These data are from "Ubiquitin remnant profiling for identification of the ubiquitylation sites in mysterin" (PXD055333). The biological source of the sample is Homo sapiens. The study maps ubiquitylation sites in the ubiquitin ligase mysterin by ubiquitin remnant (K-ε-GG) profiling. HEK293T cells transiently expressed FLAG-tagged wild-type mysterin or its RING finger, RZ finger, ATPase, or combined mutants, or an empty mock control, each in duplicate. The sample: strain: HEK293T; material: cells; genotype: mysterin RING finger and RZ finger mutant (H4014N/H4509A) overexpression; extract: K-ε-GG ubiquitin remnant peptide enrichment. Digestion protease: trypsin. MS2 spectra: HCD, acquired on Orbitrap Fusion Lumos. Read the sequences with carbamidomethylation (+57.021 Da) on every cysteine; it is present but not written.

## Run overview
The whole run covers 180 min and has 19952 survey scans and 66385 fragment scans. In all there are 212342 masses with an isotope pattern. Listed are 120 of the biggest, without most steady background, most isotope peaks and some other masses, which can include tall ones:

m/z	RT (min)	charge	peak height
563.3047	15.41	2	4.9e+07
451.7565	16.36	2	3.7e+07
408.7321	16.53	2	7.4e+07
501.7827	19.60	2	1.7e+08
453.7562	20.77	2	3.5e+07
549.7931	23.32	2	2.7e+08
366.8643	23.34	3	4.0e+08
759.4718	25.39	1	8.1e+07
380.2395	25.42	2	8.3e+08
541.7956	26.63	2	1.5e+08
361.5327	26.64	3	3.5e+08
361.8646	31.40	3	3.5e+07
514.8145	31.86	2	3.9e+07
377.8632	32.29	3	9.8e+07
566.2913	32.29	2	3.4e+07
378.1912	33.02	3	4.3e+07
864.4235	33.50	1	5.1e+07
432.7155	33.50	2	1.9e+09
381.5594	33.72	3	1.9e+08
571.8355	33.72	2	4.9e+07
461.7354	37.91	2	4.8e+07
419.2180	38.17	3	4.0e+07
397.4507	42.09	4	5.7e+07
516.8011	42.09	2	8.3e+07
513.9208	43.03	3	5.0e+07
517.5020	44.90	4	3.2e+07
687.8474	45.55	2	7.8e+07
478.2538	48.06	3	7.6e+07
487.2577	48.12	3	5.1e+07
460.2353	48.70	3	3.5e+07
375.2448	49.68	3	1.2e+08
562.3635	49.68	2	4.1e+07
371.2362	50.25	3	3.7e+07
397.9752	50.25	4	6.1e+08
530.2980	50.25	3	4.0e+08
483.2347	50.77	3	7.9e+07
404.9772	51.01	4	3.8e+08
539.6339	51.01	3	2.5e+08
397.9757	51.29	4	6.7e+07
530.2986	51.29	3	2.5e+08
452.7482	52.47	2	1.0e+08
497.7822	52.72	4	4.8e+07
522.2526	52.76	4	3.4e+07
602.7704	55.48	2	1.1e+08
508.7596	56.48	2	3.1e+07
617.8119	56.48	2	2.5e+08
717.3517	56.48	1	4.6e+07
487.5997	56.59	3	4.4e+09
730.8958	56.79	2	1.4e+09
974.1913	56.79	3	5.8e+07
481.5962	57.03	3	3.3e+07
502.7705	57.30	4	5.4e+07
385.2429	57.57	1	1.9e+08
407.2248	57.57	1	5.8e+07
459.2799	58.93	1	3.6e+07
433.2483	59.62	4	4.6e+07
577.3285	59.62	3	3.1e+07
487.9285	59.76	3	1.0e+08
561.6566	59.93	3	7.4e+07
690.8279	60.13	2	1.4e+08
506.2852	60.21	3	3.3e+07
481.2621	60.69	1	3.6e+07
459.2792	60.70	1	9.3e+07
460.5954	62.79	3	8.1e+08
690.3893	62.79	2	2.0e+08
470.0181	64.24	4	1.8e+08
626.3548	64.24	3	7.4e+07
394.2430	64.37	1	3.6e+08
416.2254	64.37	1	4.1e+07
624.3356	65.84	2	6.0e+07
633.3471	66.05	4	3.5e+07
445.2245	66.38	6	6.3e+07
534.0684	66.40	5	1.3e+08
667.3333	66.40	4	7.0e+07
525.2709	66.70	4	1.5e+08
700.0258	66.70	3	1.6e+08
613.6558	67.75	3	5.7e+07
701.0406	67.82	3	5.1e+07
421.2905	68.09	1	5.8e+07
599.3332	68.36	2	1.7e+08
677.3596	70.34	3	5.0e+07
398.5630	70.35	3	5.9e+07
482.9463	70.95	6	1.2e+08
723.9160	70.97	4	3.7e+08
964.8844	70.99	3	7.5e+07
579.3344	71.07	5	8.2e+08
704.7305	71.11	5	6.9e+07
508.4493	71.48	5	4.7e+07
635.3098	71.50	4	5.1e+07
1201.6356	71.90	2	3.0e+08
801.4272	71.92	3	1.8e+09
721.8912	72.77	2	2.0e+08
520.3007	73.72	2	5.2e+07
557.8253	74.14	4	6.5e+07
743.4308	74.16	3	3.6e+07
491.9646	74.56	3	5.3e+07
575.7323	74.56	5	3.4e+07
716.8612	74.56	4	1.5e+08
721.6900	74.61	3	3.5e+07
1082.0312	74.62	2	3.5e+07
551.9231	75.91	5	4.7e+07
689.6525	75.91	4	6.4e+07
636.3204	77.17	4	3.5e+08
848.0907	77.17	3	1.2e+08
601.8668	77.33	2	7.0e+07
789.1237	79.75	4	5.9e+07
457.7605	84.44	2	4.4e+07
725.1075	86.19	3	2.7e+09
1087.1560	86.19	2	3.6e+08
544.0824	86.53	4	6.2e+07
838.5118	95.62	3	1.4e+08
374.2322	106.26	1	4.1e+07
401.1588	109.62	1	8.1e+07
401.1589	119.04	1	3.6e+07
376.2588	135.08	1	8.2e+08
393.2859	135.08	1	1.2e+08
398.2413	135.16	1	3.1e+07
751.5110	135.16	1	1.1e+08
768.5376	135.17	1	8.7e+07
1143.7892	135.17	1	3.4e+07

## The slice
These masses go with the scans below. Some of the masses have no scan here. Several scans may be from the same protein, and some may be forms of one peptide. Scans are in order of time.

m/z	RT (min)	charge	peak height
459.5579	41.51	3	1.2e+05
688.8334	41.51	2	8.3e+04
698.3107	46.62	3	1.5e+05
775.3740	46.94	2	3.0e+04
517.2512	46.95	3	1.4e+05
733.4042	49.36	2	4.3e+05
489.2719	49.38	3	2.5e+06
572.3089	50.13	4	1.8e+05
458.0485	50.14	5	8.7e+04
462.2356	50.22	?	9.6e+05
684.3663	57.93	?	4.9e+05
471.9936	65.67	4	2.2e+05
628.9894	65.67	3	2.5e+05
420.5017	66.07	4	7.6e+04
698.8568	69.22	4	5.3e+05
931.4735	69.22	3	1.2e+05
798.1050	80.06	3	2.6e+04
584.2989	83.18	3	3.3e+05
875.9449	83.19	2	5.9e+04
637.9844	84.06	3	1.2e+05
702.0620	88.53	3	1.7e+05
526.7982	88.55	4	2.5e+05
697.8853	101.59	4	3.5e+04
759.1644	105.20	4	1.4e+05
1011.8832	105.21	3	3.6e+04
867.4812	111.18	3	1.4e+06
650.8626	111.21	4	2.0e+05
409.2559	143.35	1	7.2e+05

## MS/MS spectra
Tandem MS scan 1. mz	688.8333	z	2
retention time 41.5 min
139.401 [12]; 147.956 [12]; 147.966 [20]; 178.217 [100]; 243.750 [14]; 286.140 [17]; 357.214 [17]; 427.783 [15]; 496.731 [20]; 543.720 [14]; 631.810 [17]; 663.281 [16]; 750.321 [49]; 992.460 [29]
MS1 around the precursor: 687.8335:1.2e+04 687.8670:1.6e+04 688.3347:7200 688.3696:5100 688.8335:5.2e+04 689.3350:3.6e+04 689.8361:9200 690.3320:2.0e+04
Matched peaks: 750.32 is y6 | 992.46 is y7 | 496.73 is y7++ | 286.14 is b3
Candidates, best first: {"GLDVK[+114.0429]SEACQR": "fairly confident, 90%"}
Source protein: Ubiquitin carboxyl-terminal hydrolase 9X (USP9X, Q93008) (or a close relative)

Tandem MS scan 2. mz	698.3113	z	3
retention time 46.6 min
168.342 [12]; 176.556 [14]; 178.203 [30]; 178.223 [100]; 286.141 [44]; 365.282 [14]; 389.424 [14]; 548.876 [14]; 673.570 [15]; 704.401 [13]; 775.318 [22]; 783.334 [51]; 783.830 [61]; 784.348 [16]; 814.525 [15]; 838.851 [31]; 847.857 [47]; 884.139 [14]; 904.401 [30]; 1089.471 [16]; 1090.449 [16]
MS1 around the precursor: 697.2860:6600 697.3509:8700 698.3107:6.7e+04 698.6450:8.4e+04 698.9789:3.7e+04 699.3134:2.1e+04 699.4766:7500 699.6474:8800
Matched peaks: 783.83 is y12++ isotope | 783.33 is y12++ | 847.86 is y13++ | 286.14 is b3 | 838.85 is y13-H2O++ | 904.40 is y14++
Candidates, best first: {"GDLLEGANAYHCEK[+114.0429]CNK": "leaning, 75%", "GDLLEGANAYHCEKCNK[+114.0429]": "doubtful, 15%"}
Source protein: Ubiquitin carboxyl-terminal hydrolase 9X (USP9X, Q93008)

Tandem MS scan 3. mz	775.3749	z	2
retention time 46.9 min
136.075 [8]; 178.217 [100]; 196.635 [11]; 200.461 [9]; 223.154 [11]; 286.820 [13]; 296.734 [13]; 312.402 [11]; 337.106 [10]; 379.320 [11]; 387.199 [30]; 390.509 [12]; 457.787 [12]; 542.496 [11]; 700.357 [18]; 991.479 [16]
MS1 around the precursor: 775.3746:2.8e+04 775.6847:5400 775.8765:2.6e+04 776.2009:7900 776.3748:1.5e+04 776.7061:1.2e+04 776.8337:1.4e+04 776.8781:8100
Matched peaks: 387.20 is y3 | 700.36 is y6 | 991.48 is y8 | 136.08 is imm Y
Candidates, best first: {"VGCK[+114.0429]YQAEIPDR": "fairly confident, 90%"}
Source protein: Metastasis-associated protein MTA2 (MTA2, O94776)

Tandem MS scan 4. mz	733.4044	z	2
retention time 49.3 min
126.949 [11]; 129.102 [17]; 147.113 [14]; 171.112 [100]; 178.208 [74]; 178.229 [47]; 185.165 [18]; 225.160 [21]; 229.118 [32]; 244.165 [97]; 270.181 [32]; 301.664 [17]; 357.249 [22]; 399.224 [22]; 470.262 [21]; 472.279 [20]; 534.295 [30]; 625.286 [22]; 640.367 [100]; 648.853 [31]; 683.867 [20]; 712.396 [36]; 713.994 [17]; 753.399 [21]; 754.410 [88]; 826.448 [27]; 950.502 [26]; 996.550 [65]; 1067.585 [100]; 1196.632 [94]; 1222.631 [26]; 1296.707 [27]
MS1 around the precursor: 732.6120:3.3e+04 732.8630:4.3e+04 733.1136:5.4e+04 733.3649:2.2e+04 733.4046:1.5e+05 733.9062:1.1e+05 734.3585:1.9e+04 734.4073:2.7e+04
Matched peaks: 171.11 is b2 | 640.37 is y6 | 1067.59 is y9 | 244.17 is y2 | 1196.63 is y10 | 754.41 is y7 | 996.55 is y8 | 712.40 is b6 | 270.18 is b3 | 229.12 is int VE | 534.30 is y9++ | 826.45 is b7 | 1222.63 is b11 | 357.25 is y3 | 399.22 is b4 | 470.26 is b5 | 683.87 is y12++ | 472.28 is y4 | 129.10 is y1-H2O | 147.11 is y1
Candidates, best first: {"VAVEAK[+114.0429]NPADLPK": "confident, 99%"}
Source protein: Elongation factor 2 (EEF2, P13639)

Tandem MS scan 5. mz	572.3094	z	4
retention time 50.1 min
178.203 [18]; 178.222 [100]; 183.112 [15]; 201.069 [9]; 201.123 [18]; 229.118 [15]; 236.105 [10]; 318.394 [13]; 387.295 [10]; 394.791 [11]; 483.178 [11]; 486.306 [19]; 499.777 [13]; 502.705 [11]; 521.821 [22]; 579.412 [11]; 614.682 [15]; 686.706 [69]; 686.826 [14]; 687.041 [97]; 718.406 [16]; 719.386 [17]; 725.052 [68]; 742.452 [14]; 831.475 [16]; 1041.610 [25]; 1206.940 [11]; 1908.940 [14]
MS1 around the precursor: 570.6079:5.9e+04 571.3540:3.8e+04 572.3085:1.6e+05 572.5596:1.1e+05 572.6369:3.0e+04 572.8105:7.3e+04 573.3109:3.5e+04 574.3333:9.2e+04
Matched peaks: 687.04 is y17+++ isotope | 686.71 is y17+++ | 725.05 is y18+++ | 1041.61 is y8 | 201.12 is a2 | 718.41 is y5 | 831.48 is y6 | 229.12 is b2 | 614.68 is y15+++ | 742.45 is y12++
Candidates, best first: {"LDSEDKDKEGKPLLK[+114.0429]AVMR": "fairly confident, 90%"}
Source protein: Elongation factor 2 (EEF2, P13639)

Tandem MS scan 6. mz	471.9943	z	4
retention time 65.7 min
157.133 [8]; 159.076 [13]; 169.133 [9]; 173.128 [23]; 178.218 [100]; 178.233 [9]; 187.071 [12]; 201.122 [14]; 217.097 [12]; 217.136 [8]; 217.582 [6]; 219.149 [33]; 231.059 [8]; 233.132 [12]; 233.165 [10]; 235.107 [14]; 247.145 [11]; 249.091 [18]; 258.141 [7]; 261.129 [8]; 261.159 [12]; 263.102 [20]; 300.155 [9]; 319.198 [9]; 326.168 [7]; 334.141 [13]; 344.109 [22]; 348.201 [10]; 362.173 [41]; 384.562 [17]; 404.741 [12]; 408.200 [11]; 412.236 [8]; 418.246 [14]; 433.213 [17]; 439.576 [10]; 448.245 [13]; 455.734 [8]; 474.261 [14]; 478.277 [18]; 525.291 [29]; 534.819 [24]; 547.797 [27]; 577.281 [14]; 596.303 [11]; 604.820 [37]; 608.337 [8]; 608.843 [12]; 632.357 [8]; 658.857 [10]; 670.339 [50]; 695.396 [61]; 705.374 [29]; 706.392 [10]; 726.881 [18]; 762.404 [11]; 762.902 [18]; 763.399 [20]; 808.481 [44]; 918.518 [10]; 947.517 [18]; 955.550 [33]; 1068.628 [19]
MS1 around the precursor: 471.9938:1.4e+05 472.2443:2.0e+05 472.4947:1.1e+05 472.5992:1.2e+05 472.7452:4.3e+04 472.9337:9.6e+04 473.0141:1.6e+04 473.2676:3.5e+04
Matched peaks: 670.34 is y10++ | 362.17 is b3 | 604.82 is y9++ | 219.15 is a2 | 705.37 is y6 | 547.80 is y8++ | 763.40 is y12++ 2nd isotope | 726.88 is y11++ | 947.52 is y7 | 762.90 is y12++ isotope | 433.21 is b4 | 577.28 is y5 | 474.26 is y7++ | 201.12 is y2-NH3 | 448.25 is y4 | 334.14 is int FDA | 596.30 is y9-NH3++ | 247.15 is b2 | 762.40 is y12++ | 300.16 is int DAI | 319.20 is y3 | 632.36 is int NFK[+114.0429]K
Candidates, best first: {"VFDAIMNFK[+114.0429]KEETAK": "fairly confident, 90%", "VFDAIMNFKK[+114.0429]EETAK": "doubtful, 5%"}
Source protein: Elongation factor 2 (EEF2, P13639)
Probable second peptide in the scan: VTM[+15.9949]LFLGLHNVR, charge 3, m/z 472.60; its peaks: 525.29 is y4 | 695.40 is y6 | 808.48 is y7 | 955.55 is y8 | 1068.63 is y9

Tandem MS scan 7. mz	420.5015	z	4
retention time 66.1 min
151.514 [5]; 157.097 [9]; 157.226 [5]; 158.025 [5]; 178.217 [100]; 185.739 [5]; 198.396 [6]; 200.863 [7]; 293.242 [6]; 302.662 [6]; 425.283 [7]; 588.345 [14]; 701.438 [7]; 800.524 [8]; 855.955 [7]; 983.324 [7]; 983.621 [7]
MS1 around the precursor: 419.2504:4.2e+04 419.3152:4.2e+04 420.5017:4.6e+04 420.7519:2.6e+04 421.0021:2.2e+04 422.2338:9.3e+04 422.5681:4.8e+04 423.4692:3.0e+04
Matched peaks: 588.35 is y5 | 157.10 is a2 | 701.44 is y6
Candidates, best first: {"SPPLEIK[+114.0429]VLGDIKR": "tentative, 60%", "another sequence or form": "tentative, 40%"}
Source protein: Sphingomyelin synthase-related protein 1 (SAMD8, Q96LT4), if the peptide is right

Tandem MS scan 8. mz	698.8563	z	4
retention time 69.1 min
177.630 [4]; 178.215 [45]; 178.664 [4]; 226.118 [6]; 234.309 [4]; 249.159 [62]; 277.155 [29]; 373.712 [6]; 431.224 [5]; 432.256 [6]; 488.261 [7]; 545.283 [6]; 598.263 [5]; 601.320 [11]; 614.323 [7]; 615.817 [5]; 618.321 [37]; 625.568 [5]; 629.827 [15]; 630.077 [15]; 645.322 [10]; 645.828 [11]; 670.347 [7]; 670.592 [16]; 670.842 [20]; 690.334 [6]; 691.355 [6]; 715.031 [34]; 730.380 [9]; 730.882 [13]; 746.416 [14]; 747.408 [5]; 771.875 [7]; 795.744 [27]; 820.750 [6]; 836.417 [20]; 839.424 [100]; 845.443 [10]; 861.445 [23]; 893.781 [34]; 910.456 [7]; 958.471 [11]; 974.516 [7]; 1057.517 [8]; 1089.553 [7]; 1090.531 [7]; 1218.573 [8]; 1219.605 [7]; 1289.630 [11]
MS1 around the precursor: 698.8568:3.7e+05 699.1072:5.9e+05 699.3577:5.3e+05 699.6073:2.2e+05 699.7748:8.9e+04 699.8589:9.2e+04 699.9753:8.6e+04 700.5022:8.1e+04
Matched peaks: 839.42 is y22+++ | 249.16 is a2 | 618.32 is y6 | 715.03 is y20+++ | 893.78 is y23+++ | 277.16 is b2 | 795.74 is y21+++ | 861.45 is y8 | 836.42 is y16++ | 746.42 is y7 | 730.88 is y14++ isotope | 1289.63 is y12 | 958.47 is y18++ | 645.83 is y12++ isotope | 601.32 is b9-NH3++ | 645.32 is y12++ | 730.38 is y14++ | 974.52 is b7 | 1089.55 is y10 | 820.75 is b21+++ | 373.71 is y7++ | 545.28 is y10++ | 432.26 is y4 | 691.36 is y19+++ | 431.22 is y8++
Candidates, best first: {"LYMK[+114.0429]ARPFPDGLAEDIDKGEVSAR": "confident, 99%"}
Source protein: Elongation factor 2 (EEF2, P13639)

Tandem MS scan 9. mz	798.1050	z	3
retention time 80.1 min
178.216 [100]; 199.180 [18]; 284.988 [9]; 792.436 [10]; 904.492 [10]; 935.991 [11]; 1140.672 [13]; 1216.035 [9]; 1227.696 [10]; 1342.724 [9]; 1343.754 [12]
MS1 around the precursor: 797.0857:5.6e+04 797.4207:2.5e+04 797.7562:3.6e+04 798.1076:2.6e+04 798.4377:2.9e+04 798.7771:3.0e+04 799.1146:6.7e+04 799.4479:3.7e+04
Matched peaks: 1343.75 is y11 | 792.44 is y7
Candidates, best first: {"GFFGQAIKVTHK[+114.0429]ATGKVMVMK": "doubtful, 25%", "GFFGQAIK[+114.0429]VTHKATGKVMVMK": "doubtful, 20%", "GFFGQAIKVTHKATGK[+114.0429]VMVMK": "doubtful, 10%", "another sequence or form": "tentative, 45%"}
Source protein: LIM domain kinase 2 (LIMK2, P53671), if the peptide is right

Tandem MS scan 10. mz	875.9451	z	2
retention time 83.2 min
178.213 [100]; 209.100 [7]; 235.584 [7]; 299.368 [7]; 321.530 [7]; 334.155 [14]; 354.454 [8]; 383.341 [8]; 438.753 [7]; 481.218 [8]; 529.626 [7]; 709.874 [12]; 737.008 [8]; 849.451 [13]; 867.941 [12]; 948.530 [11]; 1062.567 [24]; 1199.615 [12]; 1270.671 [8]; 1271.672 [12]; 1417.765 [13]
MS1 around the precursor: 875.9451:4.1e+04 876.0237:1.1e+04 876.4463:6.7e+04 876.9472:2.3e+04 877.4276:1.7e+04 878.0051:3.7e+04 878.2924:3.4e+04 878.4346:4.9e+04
Matched peaks: 1062.57 is y9 | 334.16 is b2 | 849.45 is y7 | 1271.67 is y11 isotope | 1199.62 is y10 | 948.53 is y8 | 1270.67 is y11 | 481.22 is b3
Candidates, best first: {"FWFAHNVLFNVSNR": "fairly confident, 90%"}
Source protein: Ubiquitin carboxyl-terminal hydrolase 9X (USP9X, Q93008)

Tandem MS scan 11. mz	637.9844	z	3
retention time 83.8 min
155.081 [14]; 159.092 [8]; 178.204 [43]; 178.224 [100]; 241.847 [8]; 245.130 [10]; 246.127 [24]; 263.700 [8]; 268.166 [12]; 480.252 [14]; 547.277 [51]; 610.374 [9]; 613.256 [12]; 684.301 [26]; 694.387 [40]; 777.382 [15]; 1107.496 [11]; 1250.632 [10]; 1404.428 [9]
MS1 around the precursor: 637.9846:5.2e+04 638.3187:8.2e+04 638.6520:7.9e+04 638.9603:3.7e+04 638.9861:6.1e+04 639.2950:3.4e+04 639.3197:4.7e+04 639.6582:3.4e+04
Matched peaks: 547.28 is y5 | 777.38 is y7 | 155.08 is b2 | 268.17 is b3
Candidates, best first: {"GPLMMYISK[+114.0429]MVPTSDK": "fairly confident, 90%"}
Source protein: Elongation factor 2 (EEF2, P13639)

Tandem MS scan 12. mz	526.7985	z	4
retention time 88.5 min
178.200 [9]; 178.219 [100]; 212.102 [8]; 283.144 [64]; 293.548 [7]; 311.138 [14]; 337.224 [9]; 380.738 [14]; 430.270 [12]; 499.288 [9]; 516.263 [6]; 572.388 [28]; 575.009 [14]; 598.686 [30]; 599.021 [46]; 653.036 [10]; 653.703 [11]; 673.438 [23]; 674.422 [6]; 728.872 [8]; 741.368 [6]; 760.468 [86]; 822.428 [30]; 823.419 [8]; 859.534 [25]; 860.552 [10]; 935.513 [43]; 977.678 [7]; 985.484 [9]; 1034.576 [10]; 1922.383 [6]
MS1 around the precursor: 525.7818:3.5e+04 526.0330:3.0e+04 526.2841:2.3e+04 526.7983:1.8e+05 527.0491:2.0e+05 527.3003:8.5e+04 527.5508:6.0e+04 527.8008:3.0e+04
Matched peaks: 760.47 is y7 | 283.14 is a2 | 599.02 is y17+++ isotope | 598.69 is y17+++ | 572.39 is y5 | 859.53 is y8 | 673.44 is y6 | 380.74 is y7++ | 311.14 is b2 | 575.01 is y16+++ | 430.27 is y8++ | 653.04 is y18+++ | 337.22 is y6++ | 823.42 is b7-H2O
Candidates, best first: {"FYAFGRVFSGLVSTGLKVR": "fairly confident, 90%"}
Source protein: Elongation factor 2 (EEF2, P13639)

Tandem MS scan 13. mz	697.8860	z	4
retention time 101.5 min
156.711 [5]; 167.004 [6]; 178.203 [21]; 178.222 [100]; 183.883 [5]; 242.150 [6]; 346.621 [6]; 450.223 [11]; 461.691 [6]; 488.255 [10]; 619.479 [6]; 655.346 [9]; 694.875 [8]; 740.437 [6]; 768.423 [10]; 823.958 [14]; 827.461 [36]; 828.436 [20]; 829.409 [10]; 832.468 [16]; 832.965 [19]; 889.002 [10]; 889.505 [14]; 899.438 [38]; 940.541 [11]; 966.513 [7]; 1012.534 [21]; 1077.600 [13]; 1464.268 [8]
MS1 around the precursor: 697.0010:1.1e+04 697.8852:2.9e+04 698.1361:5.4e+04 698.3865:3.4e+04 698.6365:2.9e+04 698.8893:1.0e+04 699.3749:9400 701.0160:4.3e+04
Matched peaks: 899.44 is b8 | 827.46 is y8 | 1012.53 is b9 | 832.97 is y15++ isotope | 832.47 is y15++ | 889.51 is y16++ isotope | 823.96 is y15-NH3++ | 1077.60 is y10 | 450.22 is b8++ | 940.54 is y9 | 488.26 is b3 | 768.42 is y14++ | 889.00 is y16++ | 242.15 is int LQ
Candidates, best first: {"RW[+31.9898]LPAGDALLQMITIHLPSPVTAQK": "doubtful, 35%", "another sequence or form": "leaning, 65%"}
Source protein: Elongation factor 2 (EEF2, P13639), if the peptide is right

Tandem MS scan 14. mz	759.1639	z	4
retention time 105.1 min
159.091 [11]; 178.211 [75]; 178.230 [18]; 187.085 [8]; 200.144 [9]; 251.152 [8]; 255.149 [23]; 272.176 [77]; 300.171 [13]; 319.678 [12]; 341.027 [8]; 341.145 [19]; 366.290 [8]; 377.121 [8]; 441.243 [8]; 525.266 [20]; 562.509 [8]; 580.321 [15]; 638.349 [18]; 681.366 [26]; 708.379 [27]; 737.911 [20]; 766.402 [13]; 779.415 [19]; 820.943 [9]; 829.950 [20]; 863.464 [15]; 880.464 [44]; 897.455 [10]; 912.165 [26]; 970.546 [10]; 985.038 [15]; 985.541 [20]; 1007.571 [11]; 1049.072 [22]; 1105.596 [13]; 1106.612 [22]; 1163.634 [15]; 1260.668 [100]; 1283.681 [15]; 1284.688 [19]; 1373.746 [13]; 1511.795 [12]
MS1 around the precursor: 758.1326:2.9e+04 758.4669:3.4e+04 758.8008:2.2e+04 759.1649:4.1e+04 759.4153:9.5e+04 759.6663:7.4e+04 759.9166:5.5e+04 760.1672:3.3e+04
Matched peaks: 1260.67 is y10 | 272.18 is a2 | 880.46 is y6 | 708.38 is y4 | 912.17 is y24+++ | 1049.07 is y17++ | 985.54 is y16++ isotope | 525.27 is int PAGDAL | 341.15 is int PAGD | 779.42 is y5 | 580.32 is y3 | 985.04 is y16++ | 1373.75 is y11 | 300.17 is b2 | 159.09 is imm W | 251.15 is int IH
Candidates, best first: {"WLPAGDALLQMITIHLPSPVTAQK[+114.0429]YR": "fairly confident, 90%"}
Source protein: Elongation factor 2 (EEF2, P13639)

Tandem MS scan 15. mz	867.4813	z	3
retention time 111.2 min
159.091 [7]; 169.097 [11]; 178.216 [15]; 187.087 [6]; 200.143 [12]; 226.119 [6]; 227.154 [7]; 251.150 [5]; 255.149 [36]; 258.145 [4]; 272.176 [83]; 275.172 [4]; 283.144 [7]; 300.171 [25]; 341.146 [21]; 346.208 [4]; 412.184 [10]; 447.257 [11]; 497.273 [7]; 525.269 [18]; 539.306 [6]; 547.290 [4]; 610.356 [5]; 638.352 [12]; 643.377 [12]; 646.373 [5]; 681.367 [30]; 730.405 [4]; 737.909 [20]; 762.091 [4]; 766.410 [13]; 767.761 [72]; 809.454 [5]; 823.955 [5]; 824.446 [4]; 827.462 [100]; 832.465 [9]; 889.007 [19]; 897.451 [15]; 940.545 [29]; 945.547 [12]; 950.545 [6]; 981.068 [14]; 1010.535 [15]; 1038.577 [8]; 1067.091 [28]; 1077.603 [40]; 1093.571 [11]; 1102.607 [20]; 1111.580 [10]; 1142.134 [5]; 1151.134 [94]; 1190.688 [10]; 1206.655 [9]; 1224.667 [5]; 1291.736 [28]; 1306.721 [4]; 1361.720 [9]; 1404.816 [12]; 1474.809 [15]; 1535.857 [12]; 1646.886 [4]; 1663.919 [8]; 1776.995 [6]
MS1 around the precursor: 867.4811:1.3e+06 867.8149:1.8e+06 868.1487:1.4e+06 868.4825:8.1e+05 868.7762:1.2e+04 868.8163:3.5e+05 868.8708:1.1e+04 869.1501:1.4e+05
Compared with scan 14, this peptide measures about 433.20 Da lighter. The peaks in common include scan 14's b2. Shifted by that mass: scan 14's y4 to 275.17 (y2 here), y5 to 346.21 (y3 here), y6 to 447.26 (y4 here), y10 to 827.46 (y8 here), y11 to 940.55 (y9 here).
Matched peaks: 827.46 is y8 | 1151.13 is y22++ | 272.18 is a2 | 767.76 is y22+++ | 1077.60 is y10 | 940.55 is y9 | 1067.09 is y20++ | 1291.74 is y12 | 300.17 is b2 | 341.15 is int PAGD | 1102.61 is y21++ | 889.01 is y16++ | 525.27 is int PAGDAL | 981.07 is y18++ | 1404.82 is y13 | 643.38 is y6 | 1535.86 is y14 | 945.55 is y17++ | 169.10 is int PA | 447.26 is y4 | 1190.69 is y11 | 412.18 is int PAGDA | 832.47 is y15++ | 1663.92 is y15 | 1038.58 is y19++ | 497.27 is int PVTAQ | 159.09 is imm W | 226.12 is int PAG | 539.31 is y10++ | 1777.00 is y16 | 1142.13 is y22-H2O++ | 823.96 is y15-NH3++ | 251.15 is int IH | 809.45 is y8-H2O | 646.37 is y12++ | 730.41 is y7 | 346.21 is y3 | 1646.89 is y15-NH3 | 258.15 is y2-NH3 | 275.17 is y2
Candidates, best first: {"WLPAGDALLQMITIHLPSPVTAQK": "confident, 99%"}
Source protein: Elongation factor 2 (EEF2, P13639)

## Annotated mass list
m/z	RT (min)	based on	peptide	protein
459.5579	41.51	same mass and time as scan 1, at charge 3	GLDVK[+114.0429]SEACQR	USP9X (or a close relative)
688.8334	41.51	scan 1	GLDVK[+114.0429]SEACQR	USP9X (or a close relative)
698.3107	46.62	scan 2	GDLLEGANAYHCEK[+114.0429]CNK (site uncertain)	USP9X
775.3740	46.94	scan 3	VGCK[+114.0429]YQAEIPDR	MTA2
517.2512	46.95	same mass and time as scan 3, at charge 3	VGCK[+114.0429]YQAEIPDR	MTA2
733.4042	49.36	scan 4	VAVEAK[+114.0429]NPADLPK	EEF2
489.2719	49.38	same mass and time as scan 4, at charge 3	VAVEAK[+114.0429]NPADLPK	EEF2
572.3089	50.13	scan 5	LDSEDKDKEGKPLLK[+114.0429]AVMR	EEF2
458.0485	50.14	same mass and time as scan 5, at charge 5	LDSEDKDKEGKPLLK[+114.0429]AVMR	EEF2
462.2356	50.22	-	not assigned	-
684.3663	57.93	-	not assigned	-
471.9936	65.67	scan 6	VFDAIMNFK[+114.0429]KEETAK (site uncertain)	EEF2
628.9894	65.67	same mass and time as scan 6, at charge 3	VFDAIMNFK[+114.0429]KEETAK (site uncertain)	EEF2
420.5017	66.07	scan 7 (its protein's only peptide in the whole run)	SPPLEIK[+114.0429]VLGDIKR (uncertain)	SAMD8, if the peptide is right (rests on one peptide)
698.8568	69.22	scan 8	LYMK[+114.0429]ARPFPDGLAEDIDKGEVSAR	EEF2
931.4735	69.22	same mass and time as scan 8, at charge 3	LYMK[+114.0429]ARPFPDGLAEDIDKGEVSAR	EEF2
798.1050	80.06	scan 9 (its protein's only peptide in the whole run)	GFFGQAIKVTHK[+114.0429]ATGKVMVMK (only a guess)	LIMK2, if the peptide is right (rests on one peptide)
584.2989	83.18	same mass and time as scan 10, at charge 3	FWFAHNVLFNVSNR	USP9X
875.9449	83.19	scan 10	FWFAHNVLFNVSNR	USP9X
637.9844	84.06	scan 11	GPLMMYISK[+114.0429]MVPTSDK	EEF2
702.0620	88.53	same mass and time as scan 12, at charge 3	FYAFGRVFSGLVSTGLKVR	EEF2
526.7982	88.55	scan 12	FYAFGRVFSGLVSTGLKVR	EEF2
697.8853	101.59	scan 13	RW[+31.9898]LPAGDALLQMITIHLPSPVTAQK (only a guess)	EEF2, if the peptide is right
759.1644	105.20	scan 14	WLPAGDALLQMITIHLPSPVTAQK[+114.0429]YR	EEF2
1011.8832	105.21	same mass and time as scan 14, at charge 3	WLPAGDALLQMITIHLPSPVTAQK[+114.0429]YR	EEF2
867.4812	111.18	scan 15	WLPAGDALLQMITIHLPSPVTAQK	EEF2
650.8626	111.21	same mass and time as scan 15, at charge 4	WLPAGDALLQMITIHLPSPVTAQK	EEF2
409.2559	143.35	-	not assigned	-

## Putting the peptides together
- Scans 1, 2 and 10: 3 peptides of Ubiquitin carboxyl-terminal hydrolase 9X (USP9X, Q93008). These scans cover residues 108-118, 1760-1776 and 2086-2099 of its 2554 residues. 1 of the peptides could also come from a close relative.
- Scans 4, 5, 6, 8, 11, 12, 14 and 15: 8 peptides of Elongation factor 2 (EEF2, P13639). These scans cover residues 300-314, 323-341, 343-368, 392-407, 410-428, 507-519 and 602-625 of its 858 residues. Scan 13 may belong here too.